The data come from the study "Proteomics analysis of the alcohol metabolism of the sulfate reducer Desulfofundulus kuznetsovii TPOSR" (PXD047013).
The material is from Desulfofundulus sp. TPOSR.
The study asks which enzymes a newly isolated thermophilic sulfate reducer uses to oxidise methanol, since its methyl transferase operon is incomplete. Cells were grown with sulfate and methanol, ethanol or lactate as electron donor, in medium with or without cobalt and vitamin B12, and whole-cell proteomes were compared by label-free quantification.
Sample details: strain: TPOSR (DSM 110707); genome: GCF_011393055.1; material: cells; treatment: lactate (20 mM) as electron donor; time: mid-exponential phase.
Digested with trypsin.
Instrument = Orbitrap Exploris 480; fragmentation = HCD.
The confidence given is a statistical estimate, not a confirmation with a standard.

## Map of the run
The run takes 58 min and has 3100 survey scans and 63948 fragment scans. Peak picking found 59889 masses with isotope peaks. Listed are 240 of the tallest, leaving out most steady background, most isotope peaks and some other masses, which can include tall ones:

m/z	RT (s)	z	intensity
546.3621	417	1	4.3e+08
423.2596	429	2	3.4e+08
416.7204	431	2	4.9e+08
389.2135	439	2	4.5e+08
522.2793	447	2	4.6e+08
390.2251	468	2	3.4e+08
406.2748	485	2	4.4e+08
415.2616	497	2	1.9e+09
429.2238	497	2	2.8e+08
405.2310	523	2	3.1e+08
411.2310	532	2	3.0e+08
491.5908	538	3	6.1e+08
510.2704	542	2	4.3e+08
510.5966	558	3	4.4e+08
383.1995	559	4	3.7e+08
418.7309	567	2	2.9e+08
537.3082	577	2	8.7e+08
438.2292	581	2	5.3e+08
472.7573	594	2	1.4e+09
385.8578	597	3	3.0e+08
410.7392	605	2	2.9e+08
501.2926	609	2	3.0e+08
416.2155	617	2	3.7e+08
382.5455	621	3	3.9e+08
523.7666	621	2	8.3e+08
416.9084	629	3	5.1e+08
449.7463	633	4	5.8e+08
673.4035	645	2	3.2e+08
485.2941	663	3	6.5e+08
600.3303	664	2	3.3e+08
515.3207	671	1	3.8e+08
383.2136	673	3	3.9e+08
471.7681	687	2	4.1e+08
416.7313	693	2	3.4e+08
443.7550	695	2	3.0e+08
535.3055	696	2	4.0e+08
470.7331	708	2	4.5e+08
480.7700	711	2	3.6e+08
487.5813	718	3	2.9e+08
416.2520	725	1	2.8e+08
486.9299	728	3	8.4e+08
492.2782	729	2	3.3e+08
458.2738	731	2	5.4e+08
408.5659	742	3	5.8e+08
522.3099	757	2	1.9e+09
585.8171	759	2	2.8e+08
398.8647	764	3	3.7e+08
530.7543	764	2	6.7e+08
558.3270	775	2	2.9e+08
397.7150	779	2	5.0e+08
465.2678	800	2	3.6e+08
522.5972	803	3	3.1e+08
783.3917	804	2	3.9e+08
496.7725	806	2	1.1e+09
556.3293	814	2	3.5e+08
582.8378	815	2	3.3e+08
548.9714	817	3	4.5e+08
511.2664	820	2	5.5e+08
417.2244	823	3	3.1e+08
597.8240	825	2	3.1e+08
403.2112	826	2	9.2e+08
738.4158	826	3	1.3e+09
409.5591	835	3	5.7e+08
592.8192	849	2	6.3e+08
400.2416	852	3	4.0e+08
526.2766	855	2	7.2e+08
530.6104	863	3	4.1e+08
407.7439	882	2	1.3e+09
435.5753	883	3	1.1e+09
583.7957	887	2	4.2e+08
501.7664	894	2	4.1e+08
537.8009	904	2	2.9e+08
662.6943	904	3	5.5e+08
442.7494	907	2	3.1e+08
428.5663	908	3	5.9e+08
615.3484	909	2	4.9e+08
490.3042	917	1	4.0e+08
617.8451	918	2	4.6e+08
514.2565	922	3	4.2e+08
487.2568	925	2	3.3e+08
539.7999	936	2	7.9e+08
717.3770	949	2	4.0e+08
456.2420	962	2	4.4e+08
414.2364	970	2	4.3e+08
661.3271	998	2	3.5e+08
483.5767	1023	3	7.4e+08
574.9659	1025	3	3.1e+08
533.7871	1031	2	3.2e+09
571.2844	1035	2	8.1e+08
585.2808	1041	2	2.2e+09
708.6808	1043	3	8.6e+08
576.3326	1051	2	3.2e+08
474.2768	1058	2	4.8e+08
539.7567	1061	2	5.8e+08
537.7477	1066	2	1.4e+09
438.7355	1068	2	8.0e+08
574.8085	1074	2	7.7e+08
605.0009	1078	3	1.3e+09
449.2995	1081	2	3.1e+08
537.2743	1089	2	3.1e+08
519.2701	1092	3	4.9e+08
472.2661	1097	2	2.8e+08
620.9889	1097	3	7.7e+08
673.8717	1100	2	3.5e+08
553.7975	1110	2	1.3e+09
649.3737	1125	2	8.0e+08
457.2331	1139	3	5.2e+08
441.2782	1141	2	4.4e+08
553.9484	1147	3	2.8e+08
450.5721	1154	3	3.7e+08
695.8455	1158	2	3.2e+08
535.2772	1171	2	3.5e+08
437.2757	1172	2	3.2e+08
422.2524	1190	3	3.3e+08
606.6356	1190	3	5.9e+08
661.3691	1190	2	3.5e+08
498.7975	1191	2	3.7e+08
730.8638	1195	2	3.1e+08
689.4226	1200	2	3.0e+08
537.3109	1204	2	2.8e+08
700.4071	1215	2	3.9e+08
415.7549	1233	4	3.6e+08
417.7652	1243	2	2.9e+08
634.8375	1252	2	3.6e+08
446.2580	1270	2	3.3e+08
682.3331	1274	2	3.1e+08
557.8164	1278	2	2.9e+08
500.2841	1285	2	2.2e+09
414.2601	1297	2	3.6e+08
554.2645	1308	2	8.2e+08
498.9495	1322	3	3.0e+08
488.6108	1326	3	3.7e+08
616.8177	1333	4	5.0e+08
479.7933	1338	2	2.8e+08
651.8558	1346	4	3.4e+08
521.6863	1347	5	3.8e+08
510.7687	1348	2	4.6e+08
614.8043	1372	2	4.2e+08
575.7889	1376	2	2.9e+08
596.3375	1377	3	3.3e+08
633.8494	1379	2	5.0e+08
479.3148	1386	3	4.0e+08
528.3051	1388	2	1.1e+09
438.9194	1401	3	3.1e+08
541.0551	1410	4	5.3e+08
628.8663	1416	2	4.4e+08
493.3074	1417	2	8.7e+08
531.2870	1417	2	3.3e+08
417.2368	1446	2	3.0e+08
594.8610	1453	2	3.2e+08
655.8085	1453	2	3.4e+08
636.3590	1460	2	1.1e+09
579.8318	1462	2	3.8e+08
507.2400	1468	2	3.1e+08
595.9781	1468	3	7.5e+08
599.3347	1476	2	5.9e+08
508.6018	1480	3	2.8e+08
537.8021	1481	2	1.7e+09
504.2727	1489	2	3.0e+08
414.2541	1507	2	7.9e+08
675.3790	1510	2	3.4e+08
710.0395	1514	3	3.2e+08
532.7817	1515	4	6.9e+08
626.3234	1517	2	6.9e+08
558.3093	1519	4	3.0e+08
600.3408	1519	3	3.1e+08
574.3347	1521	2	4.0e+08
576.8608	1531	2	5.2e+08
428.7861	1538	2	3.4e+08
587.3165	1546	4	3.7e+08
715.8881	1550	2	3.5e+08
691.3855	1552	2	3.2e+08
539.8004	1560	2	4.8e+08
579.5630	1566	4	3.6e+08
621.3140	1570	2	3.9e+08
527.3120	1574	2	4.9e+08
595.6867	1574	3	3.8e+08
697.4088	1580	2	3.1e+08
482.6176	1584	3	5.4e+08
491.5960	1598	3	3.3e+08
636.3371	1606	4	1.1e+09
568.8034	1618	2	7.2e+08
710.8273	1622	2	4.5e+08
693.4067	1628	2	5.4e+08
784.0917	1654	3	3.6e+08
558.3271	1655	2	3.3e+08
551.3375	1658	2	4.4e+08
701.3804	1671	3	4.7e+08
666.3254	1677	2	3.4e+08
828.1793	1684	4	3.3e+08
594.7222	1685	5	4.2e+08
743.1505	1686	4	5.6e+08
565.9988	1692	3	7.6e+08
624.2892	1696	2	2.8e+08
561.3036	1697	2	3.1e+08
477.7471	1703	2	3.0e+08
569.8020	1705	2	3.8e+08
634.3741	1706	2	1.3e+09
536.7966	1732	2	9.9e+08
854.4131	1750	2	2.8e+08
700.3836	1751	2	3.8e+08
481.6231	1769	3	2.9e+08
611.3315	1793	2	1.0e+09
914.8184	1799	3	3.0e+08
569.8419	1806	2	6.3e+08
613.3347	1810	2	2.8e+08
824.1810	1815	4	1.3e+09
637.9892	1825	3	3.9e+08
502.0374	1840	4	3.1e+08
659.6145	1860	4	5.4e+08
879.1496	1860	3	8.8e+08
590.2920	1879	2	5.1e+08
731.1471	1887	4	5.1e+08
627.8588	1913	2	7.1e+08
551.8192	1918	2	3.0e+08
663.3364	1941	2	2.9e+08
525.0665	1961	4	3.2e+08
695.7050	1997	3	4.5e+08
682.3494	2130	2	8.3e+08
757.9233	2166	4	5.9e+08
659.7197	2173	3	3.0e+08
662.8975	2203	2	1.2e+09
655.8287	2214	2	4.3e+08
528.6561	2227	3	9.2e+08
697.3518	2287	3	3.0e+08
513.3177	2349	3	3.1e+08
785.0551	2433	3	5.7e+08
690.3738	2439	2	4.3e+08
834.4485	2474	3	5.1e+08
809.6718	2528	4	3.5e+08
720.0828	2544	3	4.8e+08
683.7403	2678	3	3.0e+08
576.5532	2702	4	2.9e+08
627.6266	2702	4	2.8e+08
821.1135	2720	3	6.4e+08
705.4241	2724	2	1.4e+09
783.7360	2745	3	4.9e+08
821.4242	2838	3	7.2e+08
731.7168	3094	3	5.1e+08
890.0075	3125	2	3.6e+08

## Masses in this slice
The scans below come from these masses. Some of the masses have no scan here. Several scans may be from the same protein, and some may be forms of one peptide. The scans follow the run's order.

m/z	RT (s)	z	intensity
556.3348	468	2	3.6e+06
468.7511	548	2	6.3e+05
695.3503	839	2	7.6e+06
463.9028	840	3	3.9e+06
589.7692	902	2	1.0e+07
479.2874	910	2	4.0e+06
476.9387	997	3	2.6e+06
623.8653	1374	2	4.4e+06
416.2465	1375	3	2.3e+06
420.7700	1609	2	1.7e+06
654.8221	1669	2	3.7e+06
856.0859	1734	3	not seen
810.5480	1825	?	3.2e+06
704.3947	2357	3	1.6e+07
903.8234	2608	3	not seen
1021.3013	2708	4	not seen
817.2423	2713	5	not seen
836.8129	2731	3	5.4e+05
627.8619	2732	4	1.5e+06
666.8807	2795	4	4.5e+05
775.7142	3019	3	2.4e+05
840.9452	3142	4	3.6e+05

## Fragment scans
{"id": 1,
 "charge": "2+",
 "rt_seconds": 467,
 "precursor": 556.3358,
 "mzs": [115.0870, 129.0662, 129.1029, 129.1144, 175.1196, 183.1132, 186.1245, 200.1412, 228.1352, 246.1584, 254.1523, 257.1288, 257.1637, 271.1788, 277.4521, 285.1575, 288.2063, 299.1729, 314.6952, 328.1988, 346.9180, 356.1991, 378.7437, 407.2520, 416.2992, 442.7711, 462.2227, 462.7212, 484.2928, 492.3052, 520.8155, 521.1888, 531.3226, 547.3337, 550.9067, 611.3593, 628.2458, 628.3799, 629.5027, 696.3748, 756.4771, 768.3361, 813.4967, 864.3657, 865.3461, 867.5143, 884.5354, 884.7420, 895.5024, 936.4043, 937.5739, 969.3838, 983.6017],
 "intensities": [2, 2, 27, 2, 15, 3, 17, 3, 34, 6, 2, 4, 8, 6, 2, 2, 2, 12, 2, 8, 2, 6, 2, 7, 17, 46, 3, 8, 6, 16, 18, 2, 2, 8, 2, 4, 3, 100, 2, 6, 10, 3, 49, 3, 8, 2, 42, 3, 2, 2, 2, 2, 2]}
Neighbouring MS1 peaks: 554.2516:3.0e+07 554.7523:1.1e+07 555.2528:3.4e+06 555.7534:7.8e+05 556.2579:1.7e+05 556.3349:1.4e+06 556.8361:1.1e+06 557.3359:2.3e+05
First choice: AGVAGKPDKLR
Conf.: 99%
From: acetate--CoA ligase (SAMN02745219_02301, A0A1M6IEE4, Desulfofundulus thermosubterraneus)
Explained peaks:
175.1196,y1
288.2063,y2
416.2992,y3
531.3226,y4
628.3799,y5
314.6952,y5^2
756.4771,y6
378.7437,y6^2
813.4967,y7
407.2520,y7^2
884.5354,y8
442.7711,y8^2
983.6017,y9
492.3052,y9^2
520.8155,y10^2
129.0662,b2
228.1352,b3
299.1729,b4
484.2928,b6
696.3748,b8
271.1788,y2-17
611.3593,y5-17
867.5143,y8-17
200.1412,a3
547.3337,p-18^2
186.1245,internal-GK
257.1637,internal-AGK
285.1575,internal-GVAG
129.1144,immonium R

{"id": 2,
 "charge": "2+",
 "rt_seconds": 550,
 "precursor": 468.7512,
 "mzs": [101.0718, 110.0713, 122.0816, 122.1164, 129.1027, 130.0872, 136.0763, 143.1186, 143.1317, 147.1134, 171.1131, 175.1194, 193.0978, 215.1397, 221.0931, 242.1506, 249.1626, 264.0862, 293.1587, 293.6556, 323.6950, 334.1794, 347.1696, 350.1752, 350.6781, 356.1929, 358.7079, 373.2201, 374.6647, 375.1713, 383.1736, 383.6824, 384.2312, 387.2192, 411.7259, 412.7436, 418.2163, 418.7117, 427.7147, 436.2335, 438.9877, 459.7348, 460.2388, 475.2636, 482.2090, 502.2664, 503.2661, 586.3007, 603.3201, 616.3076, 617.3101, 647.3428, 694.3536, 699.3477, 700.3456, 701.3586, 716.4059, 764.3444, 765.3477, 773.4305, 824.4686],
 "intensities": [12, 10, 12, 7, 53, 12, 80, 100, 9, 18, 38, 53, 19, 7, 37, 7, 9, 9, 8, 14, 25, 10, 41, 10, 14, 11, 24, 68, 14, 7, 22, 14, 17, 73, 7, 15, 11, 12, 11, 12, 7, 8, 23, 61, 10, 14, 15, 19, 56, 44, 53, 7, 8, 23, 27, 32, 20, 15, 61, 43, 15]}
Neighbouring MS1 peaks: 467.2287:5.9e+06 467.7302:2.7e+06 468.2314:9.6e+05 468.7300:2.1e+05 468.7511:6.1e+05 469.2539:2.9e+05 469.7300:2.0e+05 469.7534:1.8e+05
First choice: YGLQKGDR
Conf.: 99%
From: acetate--CoA ligase (SAMN02745219_02301, A0A1M6IEE4, Desulfofundulus thermosubterraneus)
Explained peaks:
175.1194,y1
347.1696,y3
475.2636,y4
603.3201,y5
716.4059,y6
358.7079,y6^2
773.4305,y7
387.2192,y7^2
221.0931,b2
334.1794,b3
586.3007,y5-17
293.1587,y5-18^2
293.6556,y5-17^2
193.0978,a2
460.2388,p-17^2
101.0718,immonium Q
136.0763,immonium Y

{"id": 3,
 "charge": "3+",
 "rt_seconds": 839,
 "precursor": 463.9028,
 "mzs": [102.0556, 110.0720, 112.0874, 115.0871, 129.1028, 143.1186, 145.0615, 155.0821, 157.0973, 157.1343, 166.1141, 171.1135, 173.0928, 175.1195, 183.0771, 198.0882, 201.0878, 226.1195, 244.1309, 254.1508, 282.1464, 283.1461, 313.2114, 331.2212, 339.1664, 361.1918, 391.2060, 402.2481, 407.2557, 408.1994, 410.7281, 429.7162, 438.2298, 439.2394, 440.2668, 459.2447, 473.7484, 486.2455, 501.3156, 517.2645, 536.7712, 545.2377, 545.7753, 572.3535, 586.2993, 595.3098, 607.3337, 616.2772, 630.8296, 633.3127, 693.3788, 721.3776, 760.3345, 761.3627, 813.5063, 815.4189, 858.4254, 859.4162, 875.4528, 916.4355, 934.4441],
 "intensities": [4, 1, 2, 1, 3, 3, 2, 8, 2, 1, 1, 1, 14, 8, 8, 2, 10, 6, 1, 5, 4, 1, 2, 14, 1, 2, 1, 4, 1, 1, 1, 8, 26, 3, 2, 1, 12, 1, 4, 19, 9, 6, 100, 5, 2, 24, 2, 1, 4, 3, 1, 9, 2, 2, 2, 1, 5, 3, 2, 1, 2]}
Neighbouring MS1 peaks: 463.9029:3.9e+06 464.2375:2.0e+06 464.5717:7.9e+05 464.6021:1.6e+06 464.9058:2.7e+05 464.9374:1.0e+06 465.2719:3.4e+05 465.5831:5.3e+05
First choice: EAVGSAPQFGDRR
Conf.: 99%
From: Delta-aminolevulinic acid dehydratase (SAMN02745219_03070, A0A1M6L797, Desulfofundulus thermosubterraneus)
Explained peaks:
175.1195,y1
331.2212,y2
166.1141,y2^2
875.4528,y7
438.2298,y7^2
473.7484,y8^2
517.2645,y9^2
545.7753,y10^2
595.3098,y11^2
630.8296,y12^2
201.0878,b2
313.2114,y2-18
486.2455,y4-17
633.3127,y5-17
858.4254,y7-17
429.7162,y7-17^2
536.7712,y10-18^2
586.2993,y11-18^2
183.0771,b2-18
282.1464,b3-18
339.1664,b4-18
102.0556,a1
173.0928,a2
129.1028,internal-VG-28
143.1186,internal-AV-28
145.0615,internal-GS
157.0973,internal-VG
171.1135,internal-AV
226.1195,internal-PQ
244.1309,internal-VGS
545.2377,internal-PQFGD
112.0874,immonium R-17

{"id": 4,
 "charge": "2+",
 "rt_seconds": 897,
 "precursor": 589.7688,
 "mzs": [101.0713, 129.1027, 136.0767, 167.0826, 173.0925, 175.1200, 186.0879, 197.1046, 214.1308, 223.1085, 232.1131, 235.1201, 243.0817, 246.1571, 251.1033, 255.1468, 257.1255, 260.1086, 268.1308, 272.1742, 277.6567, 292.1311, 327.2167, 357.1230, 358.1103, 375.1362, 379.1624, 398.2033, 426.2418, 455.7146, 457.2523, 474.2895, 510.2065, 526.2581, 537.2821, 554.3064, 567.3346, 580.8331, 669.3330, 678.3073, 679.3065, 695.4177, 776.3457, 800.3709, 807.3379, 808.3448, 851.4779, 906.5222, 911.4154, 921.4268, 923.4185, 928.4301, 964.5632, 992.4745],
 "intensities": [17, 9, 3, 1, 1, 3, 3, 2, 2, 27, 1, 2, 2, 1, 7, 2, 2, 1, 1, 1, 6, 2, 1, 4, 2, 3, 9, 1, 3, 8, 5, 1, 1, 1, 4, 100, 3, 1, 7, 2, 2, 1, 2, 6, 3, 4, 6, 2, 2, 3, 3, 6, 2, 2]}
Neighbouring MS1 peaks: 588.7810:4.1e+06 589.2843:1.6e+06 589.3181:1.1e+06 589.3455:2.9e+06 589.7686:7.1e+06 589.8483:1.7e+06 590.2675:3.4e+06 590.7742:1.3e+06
First choice: SYQMDPPNAR
Conf.: 99%
From: Delta-aminolevulinic acid dehydratase (SAMN02745219_03070, A0A1M6L797, Desulfofundulus thermosubterraneus)
Explained peaks:
175.1200,y1
246.1571,y2
457.2523,y4
554.3064,y5
277.6567,y5^2
669.3330,y6
800.3709,y7
928.4301,y8
251.1033,b2
379.1624,b3
510.2065,b4
537.2821,y5-17
911.4154,y8-17
455.7146,y8-18^2
223.1085,a2
186.0879,internal-NA
232.1131,internal-QM-28
260.1086,internal-QM
292.1311,internal-YQ
375.1362,internal-QMD
101.0713,immonium Q
136.0767,immonium Y
Probably co-isolated: GRIPGITPNPR, charge 2, m/z 589.35; its peaks: b2 214.1308, y2 272.1742, b3 327.2167, b7 695.4177, y8 851.4779, b9 906.5222, y9 964.5632

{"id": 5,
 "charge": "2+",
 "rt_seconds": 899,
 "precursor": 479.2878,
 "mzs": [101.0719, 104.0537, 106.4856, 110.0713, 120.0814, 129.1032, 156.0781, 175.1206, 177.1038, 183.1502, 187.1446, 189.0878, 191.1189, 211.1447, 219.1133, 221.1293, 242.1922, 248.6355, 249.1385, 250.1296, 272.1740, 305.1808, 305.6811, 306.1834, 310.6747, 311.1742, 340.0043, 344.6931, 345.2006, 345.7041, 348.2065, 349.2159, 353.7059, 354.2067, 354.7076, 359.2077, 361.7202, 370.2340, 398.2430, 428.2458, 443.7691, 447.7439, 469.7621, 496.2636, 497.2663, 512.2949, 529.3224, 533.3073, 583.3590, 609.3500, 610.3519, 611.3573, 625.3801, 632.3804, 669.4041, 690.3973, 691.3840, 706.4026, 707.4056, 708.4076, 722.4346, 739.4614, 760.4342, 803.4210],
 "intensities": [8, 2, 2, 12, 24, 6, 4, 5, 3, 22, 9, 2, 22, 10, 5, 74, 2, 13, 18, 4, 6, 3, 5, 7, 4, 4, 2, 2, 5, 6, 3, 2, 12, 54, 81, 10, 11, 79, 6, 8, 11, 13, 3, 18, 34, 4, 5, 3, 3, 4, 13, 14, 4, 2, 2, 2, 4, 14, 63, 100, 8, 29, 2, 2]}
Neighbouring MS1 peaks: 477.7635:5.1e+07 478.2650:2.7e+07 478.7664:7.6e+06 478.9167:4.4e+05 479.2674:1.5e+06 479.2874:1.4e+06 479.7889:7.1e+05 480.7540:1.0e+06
First choice: AFPITRPR
Conf.: 95%
From: Delta-aminolevulinic acid dehydratase (SAMN02745219_03070, A0A1M6L797, Desulfofundulus thermosubterraneus)
Explained peaks:
175.1206,y1
272.1740,y2
529.3224,y4
739.4614,y6
370.2340,y6^2
443.7691,y7^2
219.1133,b2
625.3801,y5-17
722.4346,y6-17
361.7202,y6-17^2
512.2949,b5-18
191.1189,a2
120.0814,immonium F
Probably co-isolated: TFPLHSPR, charge 2, m/z 477.76; its peaks: y3 359.2077, y4 496.2636, y5 609.3500, y6 706.4026

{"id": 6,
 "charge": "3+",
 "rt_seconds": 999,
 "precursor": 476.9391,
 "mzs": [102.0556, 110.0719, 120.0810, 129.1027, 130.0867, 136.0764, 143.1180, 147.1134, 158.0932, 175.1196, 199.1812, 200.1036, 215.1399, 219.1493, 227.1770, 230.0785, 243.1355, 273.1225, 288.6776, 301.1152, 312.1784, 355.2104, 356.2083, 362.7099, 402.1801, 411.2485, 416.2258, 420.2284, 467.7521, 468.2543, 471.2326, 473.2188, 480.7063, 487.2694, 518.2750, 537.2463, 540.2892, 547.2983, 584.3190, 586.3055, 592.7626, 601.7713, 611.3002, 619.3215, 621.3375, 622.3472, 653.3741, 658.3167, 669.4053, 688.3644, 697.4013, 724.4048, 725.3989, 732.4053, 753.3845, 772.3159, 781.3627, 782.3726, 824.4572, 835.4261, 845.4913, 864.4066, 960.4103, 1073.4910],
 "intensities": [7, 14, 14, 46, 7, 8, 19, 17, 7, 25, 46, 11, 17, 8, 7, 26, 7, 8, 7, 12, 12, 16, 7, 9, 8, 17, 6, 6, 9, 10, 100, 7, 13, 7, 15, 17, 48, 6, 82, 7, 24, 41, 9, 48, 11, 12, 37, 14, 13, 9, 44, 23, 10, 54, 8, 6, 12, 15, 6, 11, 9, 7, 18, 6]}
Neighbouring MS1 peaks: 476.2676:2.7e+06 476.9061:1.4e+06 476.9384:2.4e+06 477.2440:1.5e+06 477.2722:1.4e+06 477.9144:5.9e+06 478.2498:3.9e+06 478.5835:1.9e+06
First choice: RAGADIIITYHAK
Conf.: 99%
From: Delta-aminolevulinic acid dehydratase (SAMN02745219_03070, A0A1M6L797, Desulfofundulus thermosubterraneus)
Explained peaks:
147.1134,y1
355.2104,y3
518.2750,y4
619.3215,y5
732.4053,y6
845.4913,y7
356.2083,b4
471.2326,b5
584.3190,b6
697.4013,b7
129.1027,y1-18
130.0867,y1-17
669.4053,a7
200.1036,internal-AGA
402.1801,internal-TYH
473.2188,internal-TYHA
110.0719,immonium H
136.0764,immonium Y

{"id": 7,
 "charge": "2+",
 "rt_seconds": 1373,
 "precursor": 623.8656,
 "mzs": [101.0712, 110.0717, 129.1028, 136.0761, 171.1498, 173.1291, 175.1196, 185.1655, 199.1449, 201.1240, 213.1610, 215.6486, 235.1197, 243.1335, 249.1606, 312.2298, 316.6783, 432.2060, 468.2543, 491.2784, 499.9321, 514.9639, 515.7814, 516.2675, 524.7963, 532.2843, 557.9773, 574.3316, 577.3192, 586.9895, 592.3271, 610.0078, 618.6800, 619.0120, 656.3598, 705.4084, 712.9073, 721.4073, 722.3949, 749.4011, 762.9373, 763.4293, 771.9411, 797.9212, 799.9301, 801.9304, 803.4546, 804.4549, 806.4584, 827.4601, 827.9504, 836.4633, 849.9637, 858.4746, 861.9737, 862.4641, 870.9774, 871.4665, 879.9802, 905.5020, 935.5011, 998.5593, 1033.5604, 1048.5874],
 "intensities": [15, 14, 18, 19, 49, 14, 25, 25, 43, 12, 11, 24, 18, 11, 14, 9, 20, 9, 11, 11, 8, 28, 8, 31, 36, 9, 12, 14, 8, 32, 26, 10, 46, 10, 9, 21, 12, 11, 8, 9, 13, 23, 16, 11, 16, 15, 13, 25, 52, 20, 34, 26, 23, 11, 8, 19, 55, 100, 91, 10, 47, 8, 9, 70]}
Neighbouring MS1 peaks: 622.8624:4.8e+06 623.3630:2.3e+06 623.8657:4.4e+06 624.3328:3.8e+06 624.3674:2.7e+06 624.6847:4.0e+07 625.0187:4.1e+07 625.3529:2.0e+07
First choice: VVLETLTGMKR
Conf.: 99%
From: Delta-aminolevulinic acid dehydratase (SAMN02745219_03070, A0A1M6L797, Desulfofundulus thermosubterraneus)
Explained peaks:
175.1196,y1
491.2784,y4
592.3271,y5
705.4084,y6
806.4584,y7
935.5011,y8
468.2543,y8^2
1048.5874,y9
524.7963,y9^2
574.3316,y10^2
199.1449,b2
312.2298,b3
171.1498,a2

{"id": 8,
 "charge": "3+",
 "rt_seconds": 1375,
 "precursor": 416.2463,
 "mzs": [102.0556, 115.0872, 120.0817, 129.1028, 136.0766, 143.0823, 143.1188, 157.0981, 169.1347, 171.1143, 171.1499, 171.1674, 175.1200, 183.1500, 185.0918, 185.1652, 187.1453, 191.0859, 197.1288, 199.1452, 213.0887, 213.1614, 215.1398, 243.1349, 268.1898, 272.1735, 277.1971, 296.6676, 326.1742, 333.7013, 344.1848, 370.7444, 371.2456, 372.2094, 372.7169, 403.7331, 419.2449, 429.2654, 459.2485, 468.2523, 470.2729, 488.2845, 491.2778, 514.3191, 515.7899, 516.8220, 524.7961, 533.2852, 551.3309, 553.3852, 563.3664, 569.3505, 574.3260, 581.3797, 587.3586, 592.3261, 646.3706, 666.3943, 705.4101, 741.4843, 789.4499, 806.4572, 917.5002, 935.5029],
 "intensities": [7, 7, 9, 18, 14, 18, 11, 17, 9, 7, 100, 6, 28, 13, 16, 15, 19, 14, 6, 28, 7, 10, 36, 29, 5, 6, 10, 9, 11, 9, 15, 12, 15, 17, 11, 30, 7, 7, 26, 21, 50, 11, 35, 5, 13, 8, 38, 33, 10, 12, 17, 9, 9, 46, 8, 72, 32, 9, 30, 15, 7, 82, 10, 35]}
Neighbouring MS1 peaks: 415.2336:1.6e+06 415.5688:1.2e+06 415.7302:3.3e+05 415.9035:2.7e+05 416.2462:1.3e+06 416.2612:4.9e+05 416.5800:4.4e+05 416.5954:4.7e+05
The same neutral mass as scan 7, at another charge and at about the same time. Shared peaks include scan 7's y4, y5, y6, y7, y8, y8^2, y9^2 and y10^2.
First choice: VVLETLTGMKR
Conf.: 99%
From: Delta-aminolevulinic acid dehydratase (SAMN02745219_03070, A0A1M6L797, Desulfofundulus thermosubterraneus)
Explained peaks:
175.1200,y1
491.2778,y4
592.3261,y5
296.6676,y5^2
705.4101,y6
806.4572,y7
403.7331,y7^2
935.5029,y8
468.2523,y8^2
524.7961,y9^2
574.3260,y10^2
199.1452,b2
459.2485,y8-18^2
515.7899,y9-18^2
171.1499,a2
185.1652,internal-VL-28
187.1453,internal-TL-28
197.1288,internal-TL-18
213.1614,internal-VL
215.1398,internal-TL
243.1349,internal-LE
326.1742,internal-LET-18
344.1848,internal-LET
102.0556,immonium E

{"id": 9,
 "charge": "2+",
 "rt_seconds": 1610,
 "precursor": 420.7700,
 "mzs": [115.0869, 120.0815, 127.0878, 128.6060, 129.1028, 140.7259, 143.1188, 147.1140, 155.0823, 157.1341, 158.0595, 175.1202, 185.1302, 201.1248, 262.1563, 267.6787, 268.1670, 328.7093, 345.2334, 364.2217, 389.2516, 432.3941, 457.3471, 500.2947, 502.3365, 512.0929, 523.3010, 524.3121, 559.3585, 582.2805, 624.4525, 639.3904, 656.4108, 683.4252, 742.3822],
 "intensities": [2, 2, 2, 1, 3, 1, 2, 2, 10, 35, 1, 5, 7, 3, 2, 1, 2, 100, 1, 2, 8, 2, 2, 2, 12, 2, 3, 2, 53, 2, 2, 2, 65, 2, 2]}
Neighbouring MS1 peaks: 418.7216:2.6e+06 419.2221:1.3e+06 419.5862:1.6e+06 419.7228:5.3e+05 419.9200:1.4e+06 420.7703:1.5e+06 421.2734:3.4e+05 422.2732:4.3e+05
First choice: AIPGLTLR
Conf.: 50%
Other candidates: AIPGLTIR, probability 50%
From: Ribosomal protein uS12 methylthiotransferase RimO (rimO, A0A1M6B807, Desulfofundulus thermosubterraneus)
Explained peaks for the first candidate:
175.1202,y1
389.2516,y3
502.3365,y4
559.3585,y5
656.4108,y6
328.7093,y6^2
185.1302,b2
639.3904,y6-17
157.1341,a2
127.0878,internal-PG-28
155.0823,internal-PG
268.1670,internal-IPG

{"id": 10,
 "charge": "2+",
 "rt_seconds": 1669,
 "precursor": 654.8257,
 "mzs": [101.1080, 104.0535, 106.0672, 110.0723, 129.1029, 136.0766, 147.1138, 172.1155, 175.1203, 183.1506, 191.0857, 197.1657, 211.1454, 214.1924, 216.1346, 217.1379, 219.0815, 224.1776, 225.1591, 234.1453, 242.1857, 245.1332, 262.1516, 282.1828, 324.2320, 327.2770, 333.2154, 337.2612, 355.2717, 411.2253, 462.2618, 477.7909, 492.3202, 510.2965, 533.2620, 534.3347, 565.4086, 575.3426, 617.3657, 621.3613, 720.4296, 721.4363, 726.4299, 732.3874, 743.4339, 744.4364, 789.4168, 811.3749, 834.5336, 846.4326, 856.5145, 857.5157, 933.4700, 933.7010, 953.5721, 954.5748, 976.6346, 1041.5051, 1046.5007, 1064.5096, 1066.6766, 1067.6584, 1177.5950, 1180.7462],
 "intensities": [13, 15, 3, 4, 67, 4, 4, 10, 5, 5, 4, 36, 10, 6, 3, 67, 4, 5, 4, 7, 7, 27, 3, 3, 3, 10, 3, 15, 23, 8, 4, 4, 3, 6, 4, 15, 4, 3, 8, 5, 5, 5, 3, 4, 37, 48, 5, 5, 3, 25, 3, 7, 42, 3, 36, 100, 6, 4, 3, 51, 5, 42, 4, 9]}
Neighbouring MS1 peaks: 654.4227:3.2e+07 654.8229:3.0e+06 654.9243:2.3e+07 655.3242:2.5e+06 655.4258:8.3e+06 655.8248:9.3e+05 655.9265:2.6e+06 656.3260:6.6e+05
First choice: MIMSGGDELLSR
Conf.: 90%
From: acetate--CoA ligase (SAMN02745219_02301, A0A1M6IEE4, Desulfofundulus thermosubterraneus)
Explained peaks:
175.1203,y1
262.1516,y2
617.3657,y5
732.3874,y6
789.4168,y7
846.4326,y8
933.4700,y9
1064.5096,y10
1177.5950,y11
245.1332,b2
1046.5007,y10-18
217.1379,a2
104.0535,immonium M
Probably co-isolated: KILPIPAIEVSK, charge 2, m/z 654.42; its peaks: y1 147.1138, y2 234.1453, b2 242.1857, y3 333.2154, b3 355.2717, y4 462.2618, b5 565.4086, y5 575.3426, y7 743.4339, y8 856.5145, y9 953.5721

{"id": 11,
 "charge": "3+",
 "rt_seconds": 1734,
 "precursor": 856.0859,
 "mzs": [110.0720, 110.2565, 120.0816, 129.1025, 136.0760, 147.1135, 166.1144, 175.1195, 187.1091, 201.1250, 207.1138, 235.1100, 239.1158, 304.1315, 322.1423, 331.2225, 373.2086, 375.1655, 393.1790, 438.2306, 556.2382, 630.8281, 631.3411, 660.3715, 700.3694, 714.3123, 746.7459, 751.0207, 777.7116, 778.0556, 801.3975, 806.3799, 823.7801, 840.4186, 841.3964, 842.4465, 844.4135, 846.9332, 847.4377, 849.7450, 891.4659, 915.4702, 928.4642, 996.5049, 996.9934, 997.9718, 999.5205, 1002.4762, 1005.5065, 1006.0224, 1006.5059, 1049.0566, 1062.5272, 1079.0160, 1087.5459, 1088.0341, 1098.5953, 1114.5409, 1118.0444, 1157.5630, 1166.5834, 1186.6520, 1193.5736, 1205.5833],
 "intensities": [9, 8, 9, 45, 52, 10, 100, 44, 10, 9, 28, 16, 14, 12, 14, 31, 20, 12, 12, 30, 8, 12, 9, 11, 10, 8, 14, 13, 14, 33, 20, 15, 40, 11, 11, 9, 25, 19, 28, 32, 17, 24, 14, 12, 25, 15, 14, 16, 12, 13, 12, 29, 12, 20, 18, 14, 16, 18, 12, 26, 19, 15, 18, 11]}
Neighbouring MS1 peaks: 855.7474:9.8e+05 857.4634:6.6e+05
First choice: YASAYYGPFREAVGSAPQFGDRR via the M+1 peak
Conf.: 90%
From: Delta-aminolevulinic acid dehydratase (SAMN02745219_03070, A0A1M6L797, Desulfofundulus thermosubterraneus)
Explained peaks:
175.1195,y1
331.2225,y2
166.1144,y2^2
438.2306,y7^2
630.8281,y12^2
846.9332,y15^2
1005.5065,y18^2
801.3975,y22^3
235.1100,b2
322.1423,b3
393.1790,b4
556.2382,b5
915.4702,y17-17^2
996.5049,y18-18^2
996.9934,y18-17^2
1157.5630,y21-17^2
304.1315,b3-18
375.1655,b4-18
207.1138,a2
849.7450,p-18^3
120.0816,immonium F
136.0760,immonium Y
847.4377,y15^2 M+1

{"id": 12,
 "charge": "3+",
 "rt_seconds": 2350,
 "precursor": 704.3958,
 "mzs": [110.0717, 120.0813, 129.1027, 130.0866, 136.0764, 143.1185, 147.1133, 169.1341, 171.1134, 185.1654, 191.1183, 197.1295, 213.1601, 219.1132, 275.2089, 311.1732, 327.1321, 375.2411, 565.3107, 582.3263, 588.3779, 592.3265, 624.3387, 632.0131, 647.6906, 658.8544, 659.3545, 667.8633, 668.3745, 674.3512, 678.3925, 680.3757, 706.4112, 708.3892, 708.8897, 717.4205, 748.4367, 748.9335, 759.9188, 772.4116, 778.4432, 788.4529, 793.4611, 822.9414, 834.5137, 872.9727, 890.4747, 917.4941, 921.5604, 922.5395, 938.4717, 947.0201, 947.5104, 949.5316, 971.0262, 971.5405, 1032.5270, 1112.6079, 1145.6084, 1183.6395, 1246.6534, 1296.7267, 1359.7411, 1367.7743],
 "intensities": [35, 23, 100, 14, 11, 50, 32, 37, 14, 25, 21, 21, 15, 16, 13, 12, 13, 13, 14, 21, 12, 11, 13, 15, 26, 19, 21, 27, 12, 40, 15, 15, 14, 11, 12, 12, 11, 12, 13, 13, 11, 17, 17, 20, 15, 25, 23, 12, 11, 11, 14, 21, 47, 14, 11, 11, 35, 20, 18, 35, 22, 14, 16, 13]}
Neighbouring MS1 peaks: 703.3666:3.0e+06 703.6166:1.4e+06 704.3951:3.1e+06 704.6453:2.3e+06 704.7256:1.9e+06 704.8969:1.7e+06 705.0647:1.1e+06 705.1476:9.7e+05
First choice: GLPVNTGILTLDEAEAELKK
Conf.: 99%
From: Energy-coupling factor transporter ATP-binding protein EcfA2 (SAMN02745219_01695, A0A1M6GAQ0, Desulfofundulus thermosubterraneus)
Explained peaks:
147.1133,y1
275.2089,y2
588.3779,y5
717.4205,y6
788.4529,y7
917.4941,y8
1032.5270,y9
1145.6084,y10
1246.6534,y11
1359.7411,y12
680.3757,y12^2
872.9727,y16^2
971.0262,y18^2
647.6906,y18^3
171.1134,b2
582.3263,b6
129.1027,y1-18
130.0866,y1-17
949.5316,b10-17
143.1185,a2
311.1732,internal-PVN

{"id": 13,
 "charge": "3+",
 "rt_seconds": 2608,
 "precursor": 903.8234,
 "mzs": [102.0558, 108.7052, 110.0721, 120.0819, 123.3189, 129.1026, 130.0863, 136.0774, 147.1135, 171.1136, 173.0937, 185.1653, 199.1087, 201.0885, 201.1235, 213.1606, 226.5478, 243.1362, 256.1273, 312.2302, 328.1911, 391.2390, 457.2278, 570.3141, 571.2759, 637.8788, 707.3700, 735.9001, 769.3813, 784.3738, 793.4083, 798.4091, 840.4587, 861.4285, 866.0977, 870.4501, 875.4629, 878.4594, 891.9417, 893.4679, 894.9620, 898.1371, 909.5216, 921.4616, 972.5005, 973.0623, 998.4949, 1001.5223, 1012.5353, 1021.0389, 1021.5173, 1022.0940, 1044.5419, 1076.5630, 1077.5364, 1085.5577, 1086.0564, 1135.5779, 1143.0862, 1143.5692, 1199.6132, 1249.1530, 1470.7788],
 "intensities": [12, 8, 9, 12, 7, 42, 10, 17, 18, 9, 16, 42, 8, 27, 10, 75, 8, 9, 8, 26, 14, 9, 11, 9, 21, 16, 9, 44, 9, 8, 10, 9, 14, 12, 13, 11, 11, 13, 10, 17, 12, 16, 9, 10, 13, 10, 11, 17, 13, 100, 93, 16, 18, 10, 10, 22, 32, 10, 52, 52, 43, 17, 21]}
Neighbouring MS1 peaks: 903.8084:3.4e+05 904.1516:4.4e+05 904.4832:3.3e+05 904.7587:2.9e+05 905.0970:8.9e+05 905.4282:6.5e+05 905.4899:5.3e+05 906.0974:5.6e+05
First choice: VLVLDEPTSGLDPAAREQIWQMLK
Conf.: 90%
From: Energy-coupling factor transporter ATP-binding protein EcfA2 (SAMN02745219_01695, A0A1M6GAQ0, Desulfofundulus thermosubterraneus)
Explained peaks:
147.1135,y1
391.2390,y3
1470.7788,y12
735.9001,y12^2
793.4083,y13^2
878.4594,y15^2
972.5005,y17^2
1021.0389,y18^2
1085.5577,y19^2
1143.0862,y20^2
1199.6132,y21^2
1249.1530,y22^2
213.1606,b2
312.2302,b3
129.1026,y1-18
130.0863,y1-17
1012.5353,y18-17^2
1076.5630,y19-18^2
185.1653,a2
898.1371,p-17^3
171.1136,internal-GL
199.1087,internal-PT
328.1911,internal-VLD
457.2278,internal-VLDE
571.2759,internal-PTSGLD
102.0558,immonium E
1086.0564,y19^2 M+1

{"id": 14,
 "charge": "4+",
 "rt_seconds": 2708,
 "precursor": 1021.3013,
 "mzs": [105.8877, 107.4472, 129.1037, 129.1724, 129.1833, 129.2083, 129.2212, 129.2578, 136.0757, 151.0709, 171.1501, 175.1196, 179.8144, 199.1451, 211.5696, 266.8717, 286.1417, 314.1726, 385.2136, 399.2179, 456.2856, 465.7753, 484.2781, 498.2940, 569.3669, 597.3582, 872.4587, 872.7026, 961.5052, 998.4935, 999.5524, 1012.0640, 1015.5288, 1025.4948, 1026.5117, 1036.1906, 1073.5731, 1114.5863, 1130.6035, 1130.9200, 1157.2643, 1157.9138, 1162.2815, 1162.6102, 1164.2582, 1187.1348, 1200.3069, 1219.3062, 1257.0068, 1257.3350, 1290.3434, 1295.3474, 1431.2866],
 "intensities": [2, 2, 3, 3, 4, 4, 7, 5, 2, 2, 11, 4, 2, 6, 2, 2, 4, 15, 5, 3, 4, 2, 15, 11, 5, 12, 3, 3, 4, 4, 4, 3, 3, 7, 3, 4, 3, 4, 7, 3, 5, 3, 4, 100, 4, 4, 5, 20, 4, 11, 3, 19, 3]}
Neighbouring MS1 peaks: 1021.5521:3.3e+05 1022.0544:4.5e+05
First choice: VVDLGIPGILLFGIPREKDETAREAYDDEGIVQQAVR
Conf.: 90%
From: Delta-aminolevulinic acid dehydratase (SAMN02745219_03070, A0A1M6L797, Desulfofundulus thermosubterraneus)
Explained peaks:
175.1196,y1
999.5524,y9
1114.5863,y10
1025.4948,y18^2
1162.6102,y31^3
1200.3069,y32^3
1219.3062,y33^3
1257.0068,y34^3
1295.3474,y35^3
199.1451,b2
314.1726,b3
484.2781,b5
597.3582,b6
171.1501,a2
456.2856,a5
569.3669,a6
286.1417,internal-DLG
136.0757,immonium Y
1257.3350,y34^3 M+1

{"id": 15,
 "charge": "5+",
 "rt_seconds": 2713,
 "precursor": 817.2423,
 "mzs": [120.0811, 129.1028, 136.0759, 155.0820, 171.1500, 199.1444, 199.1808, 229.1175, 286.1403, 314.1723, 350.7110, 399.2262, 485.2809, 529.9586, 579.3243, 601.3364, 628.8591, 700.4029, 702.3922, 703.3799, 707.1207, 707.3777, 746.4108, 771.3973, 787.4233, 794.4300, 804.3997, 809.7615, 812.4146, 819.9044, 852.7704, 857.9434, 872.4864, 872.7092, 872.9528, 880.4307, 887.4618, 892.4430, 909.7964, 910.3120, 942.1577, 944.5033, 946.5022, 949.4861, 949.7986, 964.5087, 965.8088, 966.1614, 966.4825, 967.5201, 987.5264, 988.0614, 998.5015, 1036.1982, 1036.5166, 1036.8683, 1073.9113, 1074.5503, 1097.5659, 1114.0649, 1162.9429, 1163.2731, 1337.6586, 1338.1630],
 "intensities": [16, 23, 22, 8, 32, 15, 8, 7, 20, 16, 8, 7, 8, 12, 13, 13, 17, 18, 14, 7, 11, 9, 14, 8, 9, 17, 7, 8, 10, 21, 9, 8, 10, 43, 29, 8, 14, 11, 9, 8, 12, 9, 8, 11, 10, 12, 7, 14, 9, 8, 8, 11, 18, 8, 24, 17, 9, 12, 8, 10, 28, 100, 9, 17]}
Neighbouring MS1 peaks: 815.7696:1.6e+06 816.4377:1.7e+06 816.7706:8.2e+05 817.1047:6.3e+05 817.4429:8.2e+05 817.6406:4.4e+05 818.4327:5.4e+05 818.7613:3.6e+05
First choice: VVDLGIPGILLFGIPREKDETAREAYDDEGIVQQAVR
Conf.: 60%
From: Delta-aminolevulinic acid dehydratase (SAMN02745219_03070, A0A1M6L797, Desulfofundulus thermosubterraneus), if the peptide is right
Explained peaks:
601.3364,y5
700.4029,y6
350.7110,y6^2
1338.1630,y23^2
892.4430,y23^3
199.1444,b2
314.1723,b3
1097.5659,y10-17
171.1500,a2
120.0811,immonium F
136.0759,immonium Y

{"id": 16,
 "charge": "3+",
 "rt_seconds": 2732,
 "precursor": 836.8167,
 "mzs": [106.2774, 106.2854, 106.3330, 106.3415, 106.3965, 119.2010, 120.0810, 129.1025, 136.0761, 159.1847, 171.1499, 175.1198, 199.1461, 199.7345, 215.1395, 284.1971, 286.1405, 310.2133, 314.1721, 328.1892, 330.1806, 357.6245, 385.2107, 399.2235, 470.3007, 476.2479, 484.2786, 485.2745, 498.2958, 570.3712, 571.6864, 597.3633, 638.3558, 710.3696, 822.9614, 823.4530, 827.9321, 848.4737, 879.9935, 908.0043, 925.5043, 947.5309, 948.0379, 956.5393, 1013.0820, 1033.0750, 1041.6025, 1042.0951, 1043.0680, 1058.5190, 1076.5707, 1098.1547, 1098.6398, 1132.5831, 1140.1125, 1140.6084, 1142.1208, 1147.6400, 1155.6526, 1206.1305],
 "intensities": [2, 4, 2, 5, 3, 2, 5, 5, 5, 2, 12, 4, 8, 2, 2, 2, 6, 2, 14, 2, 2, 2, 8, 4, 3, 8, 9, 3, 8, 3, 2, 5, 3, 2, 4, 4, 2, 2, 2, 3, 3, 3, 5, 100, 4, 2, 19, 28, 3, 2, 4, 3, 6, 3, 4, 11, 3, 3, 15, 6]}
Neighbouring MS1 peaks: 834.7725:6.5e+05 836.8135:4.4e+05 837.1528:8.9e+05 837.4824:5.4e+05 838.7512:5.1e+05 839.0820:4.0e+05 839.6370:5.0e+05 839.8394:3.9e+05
Compared with scan 14, the neutral mass is about 1573.75 Da lighter. Shared peaks include scan 14's b2, b3, b5, b6 and y1.
First choice: VVDLGIPGILLFGIPREKDETAR
Conf.: 90%
From: Delta-aminolevulinic acid dehydratase (SAMN02745219_03070, A0A1M6L797, Desulfofundulus thermosubterraneus)
Explained peaks:
175.1198,y1
476.2479,y4
822.9614,y14^2
956.5393,y17^2
1013.0820,y18^2
1041.6025,y19^2
1155.6526,y21^2
199.1461,b2
314.1721,b3
484.2786,b5
597.3633,b6
330.1806,y3-17
947.5309,y17-18^2
1033.0750,y19-17^2
171.1499,a2
284.1971,internal-LGI
286.1405,internal-DLG
328.1892,internal-VDL
385.2107,internal-VDLG
399.2235,internal-DLGI
120.0810,immonium F
948.0379,y17-18^2 M+1
1042.0951,y19^2 M+1

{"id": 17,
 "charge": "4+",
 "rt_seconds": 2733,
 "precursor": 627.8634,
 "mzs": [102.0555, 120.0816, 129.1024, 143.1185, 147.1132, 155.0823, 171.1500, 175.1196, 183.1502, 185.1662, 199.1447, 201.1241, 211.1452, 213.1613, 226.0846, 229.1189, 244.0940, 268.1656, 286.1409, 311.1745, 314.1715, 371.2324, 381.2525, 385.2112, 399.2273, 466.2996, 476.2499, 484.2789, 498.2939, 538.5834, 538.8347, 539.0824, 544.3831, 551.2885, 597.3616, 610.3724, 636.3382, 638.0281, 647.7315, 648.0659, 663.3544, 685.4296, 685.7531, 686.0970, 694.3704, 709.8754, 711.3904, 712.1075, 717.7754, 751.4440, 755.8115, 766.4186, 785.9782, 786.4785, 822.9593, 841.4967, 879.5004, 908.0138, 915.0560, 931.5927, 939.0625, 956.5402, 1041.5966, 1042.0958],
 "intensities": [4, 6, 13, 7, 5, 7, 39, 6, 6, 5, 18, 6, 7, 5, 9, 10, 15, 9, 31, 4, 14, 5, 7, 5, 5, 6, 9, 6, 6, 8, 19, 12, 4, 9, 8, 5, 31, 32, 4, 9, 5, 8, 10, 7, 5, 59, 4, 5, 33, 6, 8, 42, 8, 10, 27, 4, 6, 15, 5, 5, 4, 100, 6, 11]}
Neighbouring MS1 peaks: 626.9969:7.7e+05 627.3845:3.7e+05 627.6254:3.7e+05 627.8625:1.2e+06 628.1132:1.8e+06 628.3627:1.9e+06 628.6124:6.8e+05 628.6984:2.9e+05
The same neutral mass as scan 16, in a different charge state and at about the same time. Recurring here: that scan's b3, b5, b6, y1, y4, y14^2, y17^2 and y19^2.
First choice: VVDLGIPGILLFGIPREKDETAR
Conf.: 99%
From: Delta-aminolevulinic acid dehydratase (SAMN02745219_03070, A0A1M6L797, Desulfofundulus thermosubterraneus)
Explained peaks:
175.1196,y1
476.2499,y4
551.2885,y9^2
636.3382,y11^2
709.8754,y12^2
766.4186,y13^2
822.9593,y14^2
879.5004,y15^2
908.0138,y16^2
956.5402,y17^2
638.0281,y17^3
1041.5966,y19^2
199.1447,b2
314.1715,b3
484.2789,b5
597.3616,b6
751.4440,b8
171.1500,a2
155.0823,internal-PG
183.1502,internal-IP-28
201.1241,internal-DL-28
211.1452,internal-IP
229.1189,internal-DL
268.1656,internal-GIP
286.1409,internal-DLG
381.2525,internal-LGIP
385.2112,internal-VDLG
399.2273,internal-DLGI
102.0555,immonium E
120.0816,immonium F
1042.0958,y19^2 M+1

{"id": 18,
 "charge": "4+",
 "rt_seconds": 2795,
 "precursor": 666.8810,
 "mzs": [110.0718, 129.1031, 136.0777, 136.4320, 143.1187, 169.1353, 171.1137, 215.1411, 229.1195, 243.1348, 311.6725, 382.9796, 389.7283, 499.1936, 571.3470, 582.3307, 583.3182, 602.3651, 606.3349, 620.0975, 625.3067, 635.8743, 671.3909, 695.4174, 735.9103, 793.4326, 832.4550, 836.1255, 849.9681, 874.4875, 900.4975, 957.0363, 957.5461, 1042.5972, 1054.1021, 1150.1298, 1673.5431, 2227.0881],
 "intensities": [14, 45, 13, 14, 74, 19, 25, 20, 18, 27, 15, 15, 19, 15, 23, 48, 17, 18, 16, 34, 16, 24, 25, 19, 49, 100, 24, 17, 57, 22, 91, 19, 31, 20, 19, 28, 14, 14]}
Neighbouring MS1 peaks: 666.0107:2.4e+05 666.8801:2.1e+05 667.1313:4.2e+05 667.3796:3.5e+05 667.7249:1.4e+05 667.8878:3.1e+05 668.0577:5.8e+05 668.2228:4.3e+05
Relative to scan 12, the neutral mass is about 553.33 Da heavier. Shared peaks include that scan's b2 and b6. Moved by the same mass, divided by the ion's charge: scan 12's y12^2 to 957.0363 (y18^2 here).
First choice: GLPVNTGILTLDEAEAELKKLAPSGK
Conf.: 90%
From: Energy-coupling factor transporter ATP-binding protein EcfA2 (SAMN02745219_01695, A0A1M6GAQ0, Desulfofundulus thermosubterraneus)
Explained peaks:
571.3470,y11^2
635.8743,y12^2
671.3909,y13^2
735.9103,y14^2
793.4326,y15^2
849.9681,y16^2
900.4975,y17^2
957.0363,y18^2
171.1137,b2
582.3307,b6
129.1031,y1-18
143.1187,a2
215.1411,internal-LT
229.1195,internal-LD
243.1348,internal-EL
957.5461,y18^2 M+1

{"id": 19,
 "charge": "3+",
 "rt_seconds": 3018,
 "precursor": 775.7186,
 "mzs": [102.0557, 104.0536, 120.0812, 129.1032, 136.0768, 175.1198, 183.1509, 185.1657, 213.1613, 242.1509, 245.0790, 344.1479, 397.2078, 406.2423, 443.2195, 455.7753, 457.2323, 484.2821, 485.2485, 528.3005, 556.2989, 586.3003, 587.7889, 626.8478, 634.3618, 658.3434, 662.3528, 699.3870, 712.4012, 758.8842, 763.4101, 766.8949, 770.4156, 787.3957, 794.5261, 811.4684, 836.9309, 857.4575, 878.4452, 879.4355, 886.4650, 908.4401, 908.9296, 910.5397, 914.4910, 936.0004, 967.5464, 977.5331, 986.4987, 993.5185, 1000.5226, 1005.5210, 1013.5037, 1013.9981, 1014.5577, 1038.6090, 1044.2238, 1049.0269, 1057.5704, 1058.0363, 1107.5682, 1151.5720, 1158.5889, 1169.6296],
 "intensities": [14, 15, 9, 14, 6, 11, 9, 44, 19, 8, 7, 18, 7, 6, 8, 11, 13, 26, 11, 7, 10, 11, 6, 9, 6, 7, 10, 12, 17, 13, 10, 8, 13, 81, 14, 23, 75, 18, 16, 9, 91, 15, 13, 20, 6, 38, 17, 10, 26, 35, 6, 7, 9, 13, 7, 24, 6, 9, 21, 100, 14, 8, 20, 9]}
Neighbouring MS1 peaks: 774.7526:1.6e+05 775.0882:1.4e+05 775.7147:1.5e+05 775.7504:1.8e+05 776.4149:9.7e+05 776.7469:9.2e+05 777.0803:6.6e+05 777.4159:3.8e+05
First choice: no peptide assigned

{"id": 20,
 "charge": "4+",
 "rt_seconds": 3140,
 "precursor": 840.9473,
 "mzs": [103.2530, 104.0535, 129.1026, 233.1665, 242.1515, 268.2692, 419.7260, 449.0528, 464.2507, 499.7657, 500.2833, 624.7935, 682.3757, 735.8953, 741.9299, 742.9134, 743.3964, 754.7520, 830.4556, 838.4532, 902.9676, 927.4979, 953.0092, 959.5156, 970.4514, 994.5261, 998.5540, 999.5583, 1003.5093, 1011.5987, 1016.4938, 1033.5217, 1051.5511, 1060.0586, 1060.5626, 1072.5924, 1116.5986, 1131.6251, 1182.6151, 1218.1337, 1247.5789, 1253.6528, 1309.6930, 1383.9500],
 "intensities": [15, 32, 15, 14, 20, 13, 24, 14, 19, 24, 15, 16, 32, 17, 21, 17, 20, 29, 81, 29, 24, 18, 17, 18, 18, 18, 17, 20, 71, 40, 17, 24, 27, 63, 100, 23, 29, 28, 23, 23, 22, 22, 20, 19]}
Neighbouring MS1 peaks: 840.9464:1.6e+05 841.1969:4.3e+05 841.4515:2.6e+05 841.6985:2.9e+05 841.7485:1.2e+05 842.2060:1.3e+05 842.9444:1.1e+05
First choice: unidentified

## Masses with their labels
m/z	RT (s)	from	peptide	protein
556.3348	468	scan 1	AGVAGKPDKLR	acetate--CoA ligase (A0A1M6IEE4)
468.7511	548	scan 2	YGLQKGDR	acetate--CoA ligase (A0A1M6IEE4)
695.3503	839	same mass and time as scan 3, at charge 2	EAVGSAPQFGDRR	Delta-aminolevulinic acid dehydratase (A0A1M6L797)
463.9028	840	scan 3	EAVGSAPQFGDRR	Delta-aminolevulinic acid dehydratase (A0A1M6L797)
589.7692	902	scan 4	SYQMDPPNAR	Delta-aminolevulinic acid dehydratase (A0A1M6L797)
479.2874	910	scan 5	AFPITRPR	Delta-aminolevulinic acid dehydratase (A0A1M6L797)
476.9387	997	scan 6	RAGADIIITYHAK	Delta-aminolevulinic acid dehydratase (A0A1M6L797)
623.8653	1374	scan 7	VVLETLTGMKR	Delta-aminolevulinic acid dehydratase (A0A1M6L797)
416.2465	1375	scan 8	VVLETLTGMKR	Delta-aminolevulinic acid dehydratase (A0A1M6L797)
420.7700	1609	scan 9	AIPGLTLR (I or L uncertain)	rimO
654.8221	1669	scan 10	MIMSGGDELLSR	acetate--CoA ligase (A0A1M6IEE4)
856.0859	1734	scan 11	YASAYYGPFREAVGSAPQFGDRR via the M+1 peak	Delta-aminolevulinic acid dehydratase (A0A1M6L797)
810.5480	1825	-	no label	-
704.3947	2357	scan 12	GLPVNTGILTLDEAEAELKK	Energy-coupling factor transporter ATP-binding protein EcfA2 (A0A1M6GAQ0)
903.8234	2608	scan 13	VLVLDEPTSGLDPAAREQIWQMLK	Energy-coupling factor transporter ATP-binding protein EcfA2 (A0A1M6GAQ0)
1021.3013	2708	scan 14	VVDLGIPGILLFGIPREKDETAREAYDDEGIVQQAVR	Delta-aminolevulinic acid dehydratase (A0A1M6L797)
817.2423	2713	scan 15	VVDLGIPGILLFGIPREKDETAREAYDDEGIVQQAVR (uncertain)	Delta-aminolevulinic acid dehydratase (A0A1M6L797), if the peptide is right
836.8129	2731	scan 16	VVDLGIPGILLFGIPREKDETAR	Delta-aminolevulinic acid dehydratase (A0A1M6L797)
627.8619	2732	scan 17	VVDLGIPGILLFGIPREKDETAR	Delta-aminolevulinic acid dehydratase (A0A1M6L797)
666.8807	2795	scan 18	GLPVNTGILTLDEAEAELKKLAPSGK	Energy-coupling factor transporter ATP-binding protein EcfA2 (A0A1M6GAQ0)
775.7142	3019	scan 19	no label	-
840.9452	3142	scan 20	no label	-

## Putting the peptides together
- Scans 1, 2 and 10: 3 peptides of acetate--CoA ligase (SAMN02745219_02301, A0A1M6IEE4, Desulfofundulus thermosubterraneus). These scans cover residues 91-98, 304-315 and 480-490 of its 560 residues.
- Scans 3, 4, 5, 6, 7, 8, 11, 14, 16 and 17: 8 peptides of Delta-aminolevulinic acid dehydratase (SAMN02745219_03070, A0A1M6L797, Desulfofundulus thermosubterraneus). These scans cover residues 2-9, 68-104, 196-228 and 294-316 of its 325 residues. Scan 15 may belong here too.
- Scans 12, 13 and 18: 3 peptides of Energy-coupling factor transporter ATP-binding protein EcfA2 (SAMN02745219_01695, A0A1M6GAQ0, Desulfofundulus thermosubterraneus). These scans cover residues 163-186 and 257-282 of its 287 residues.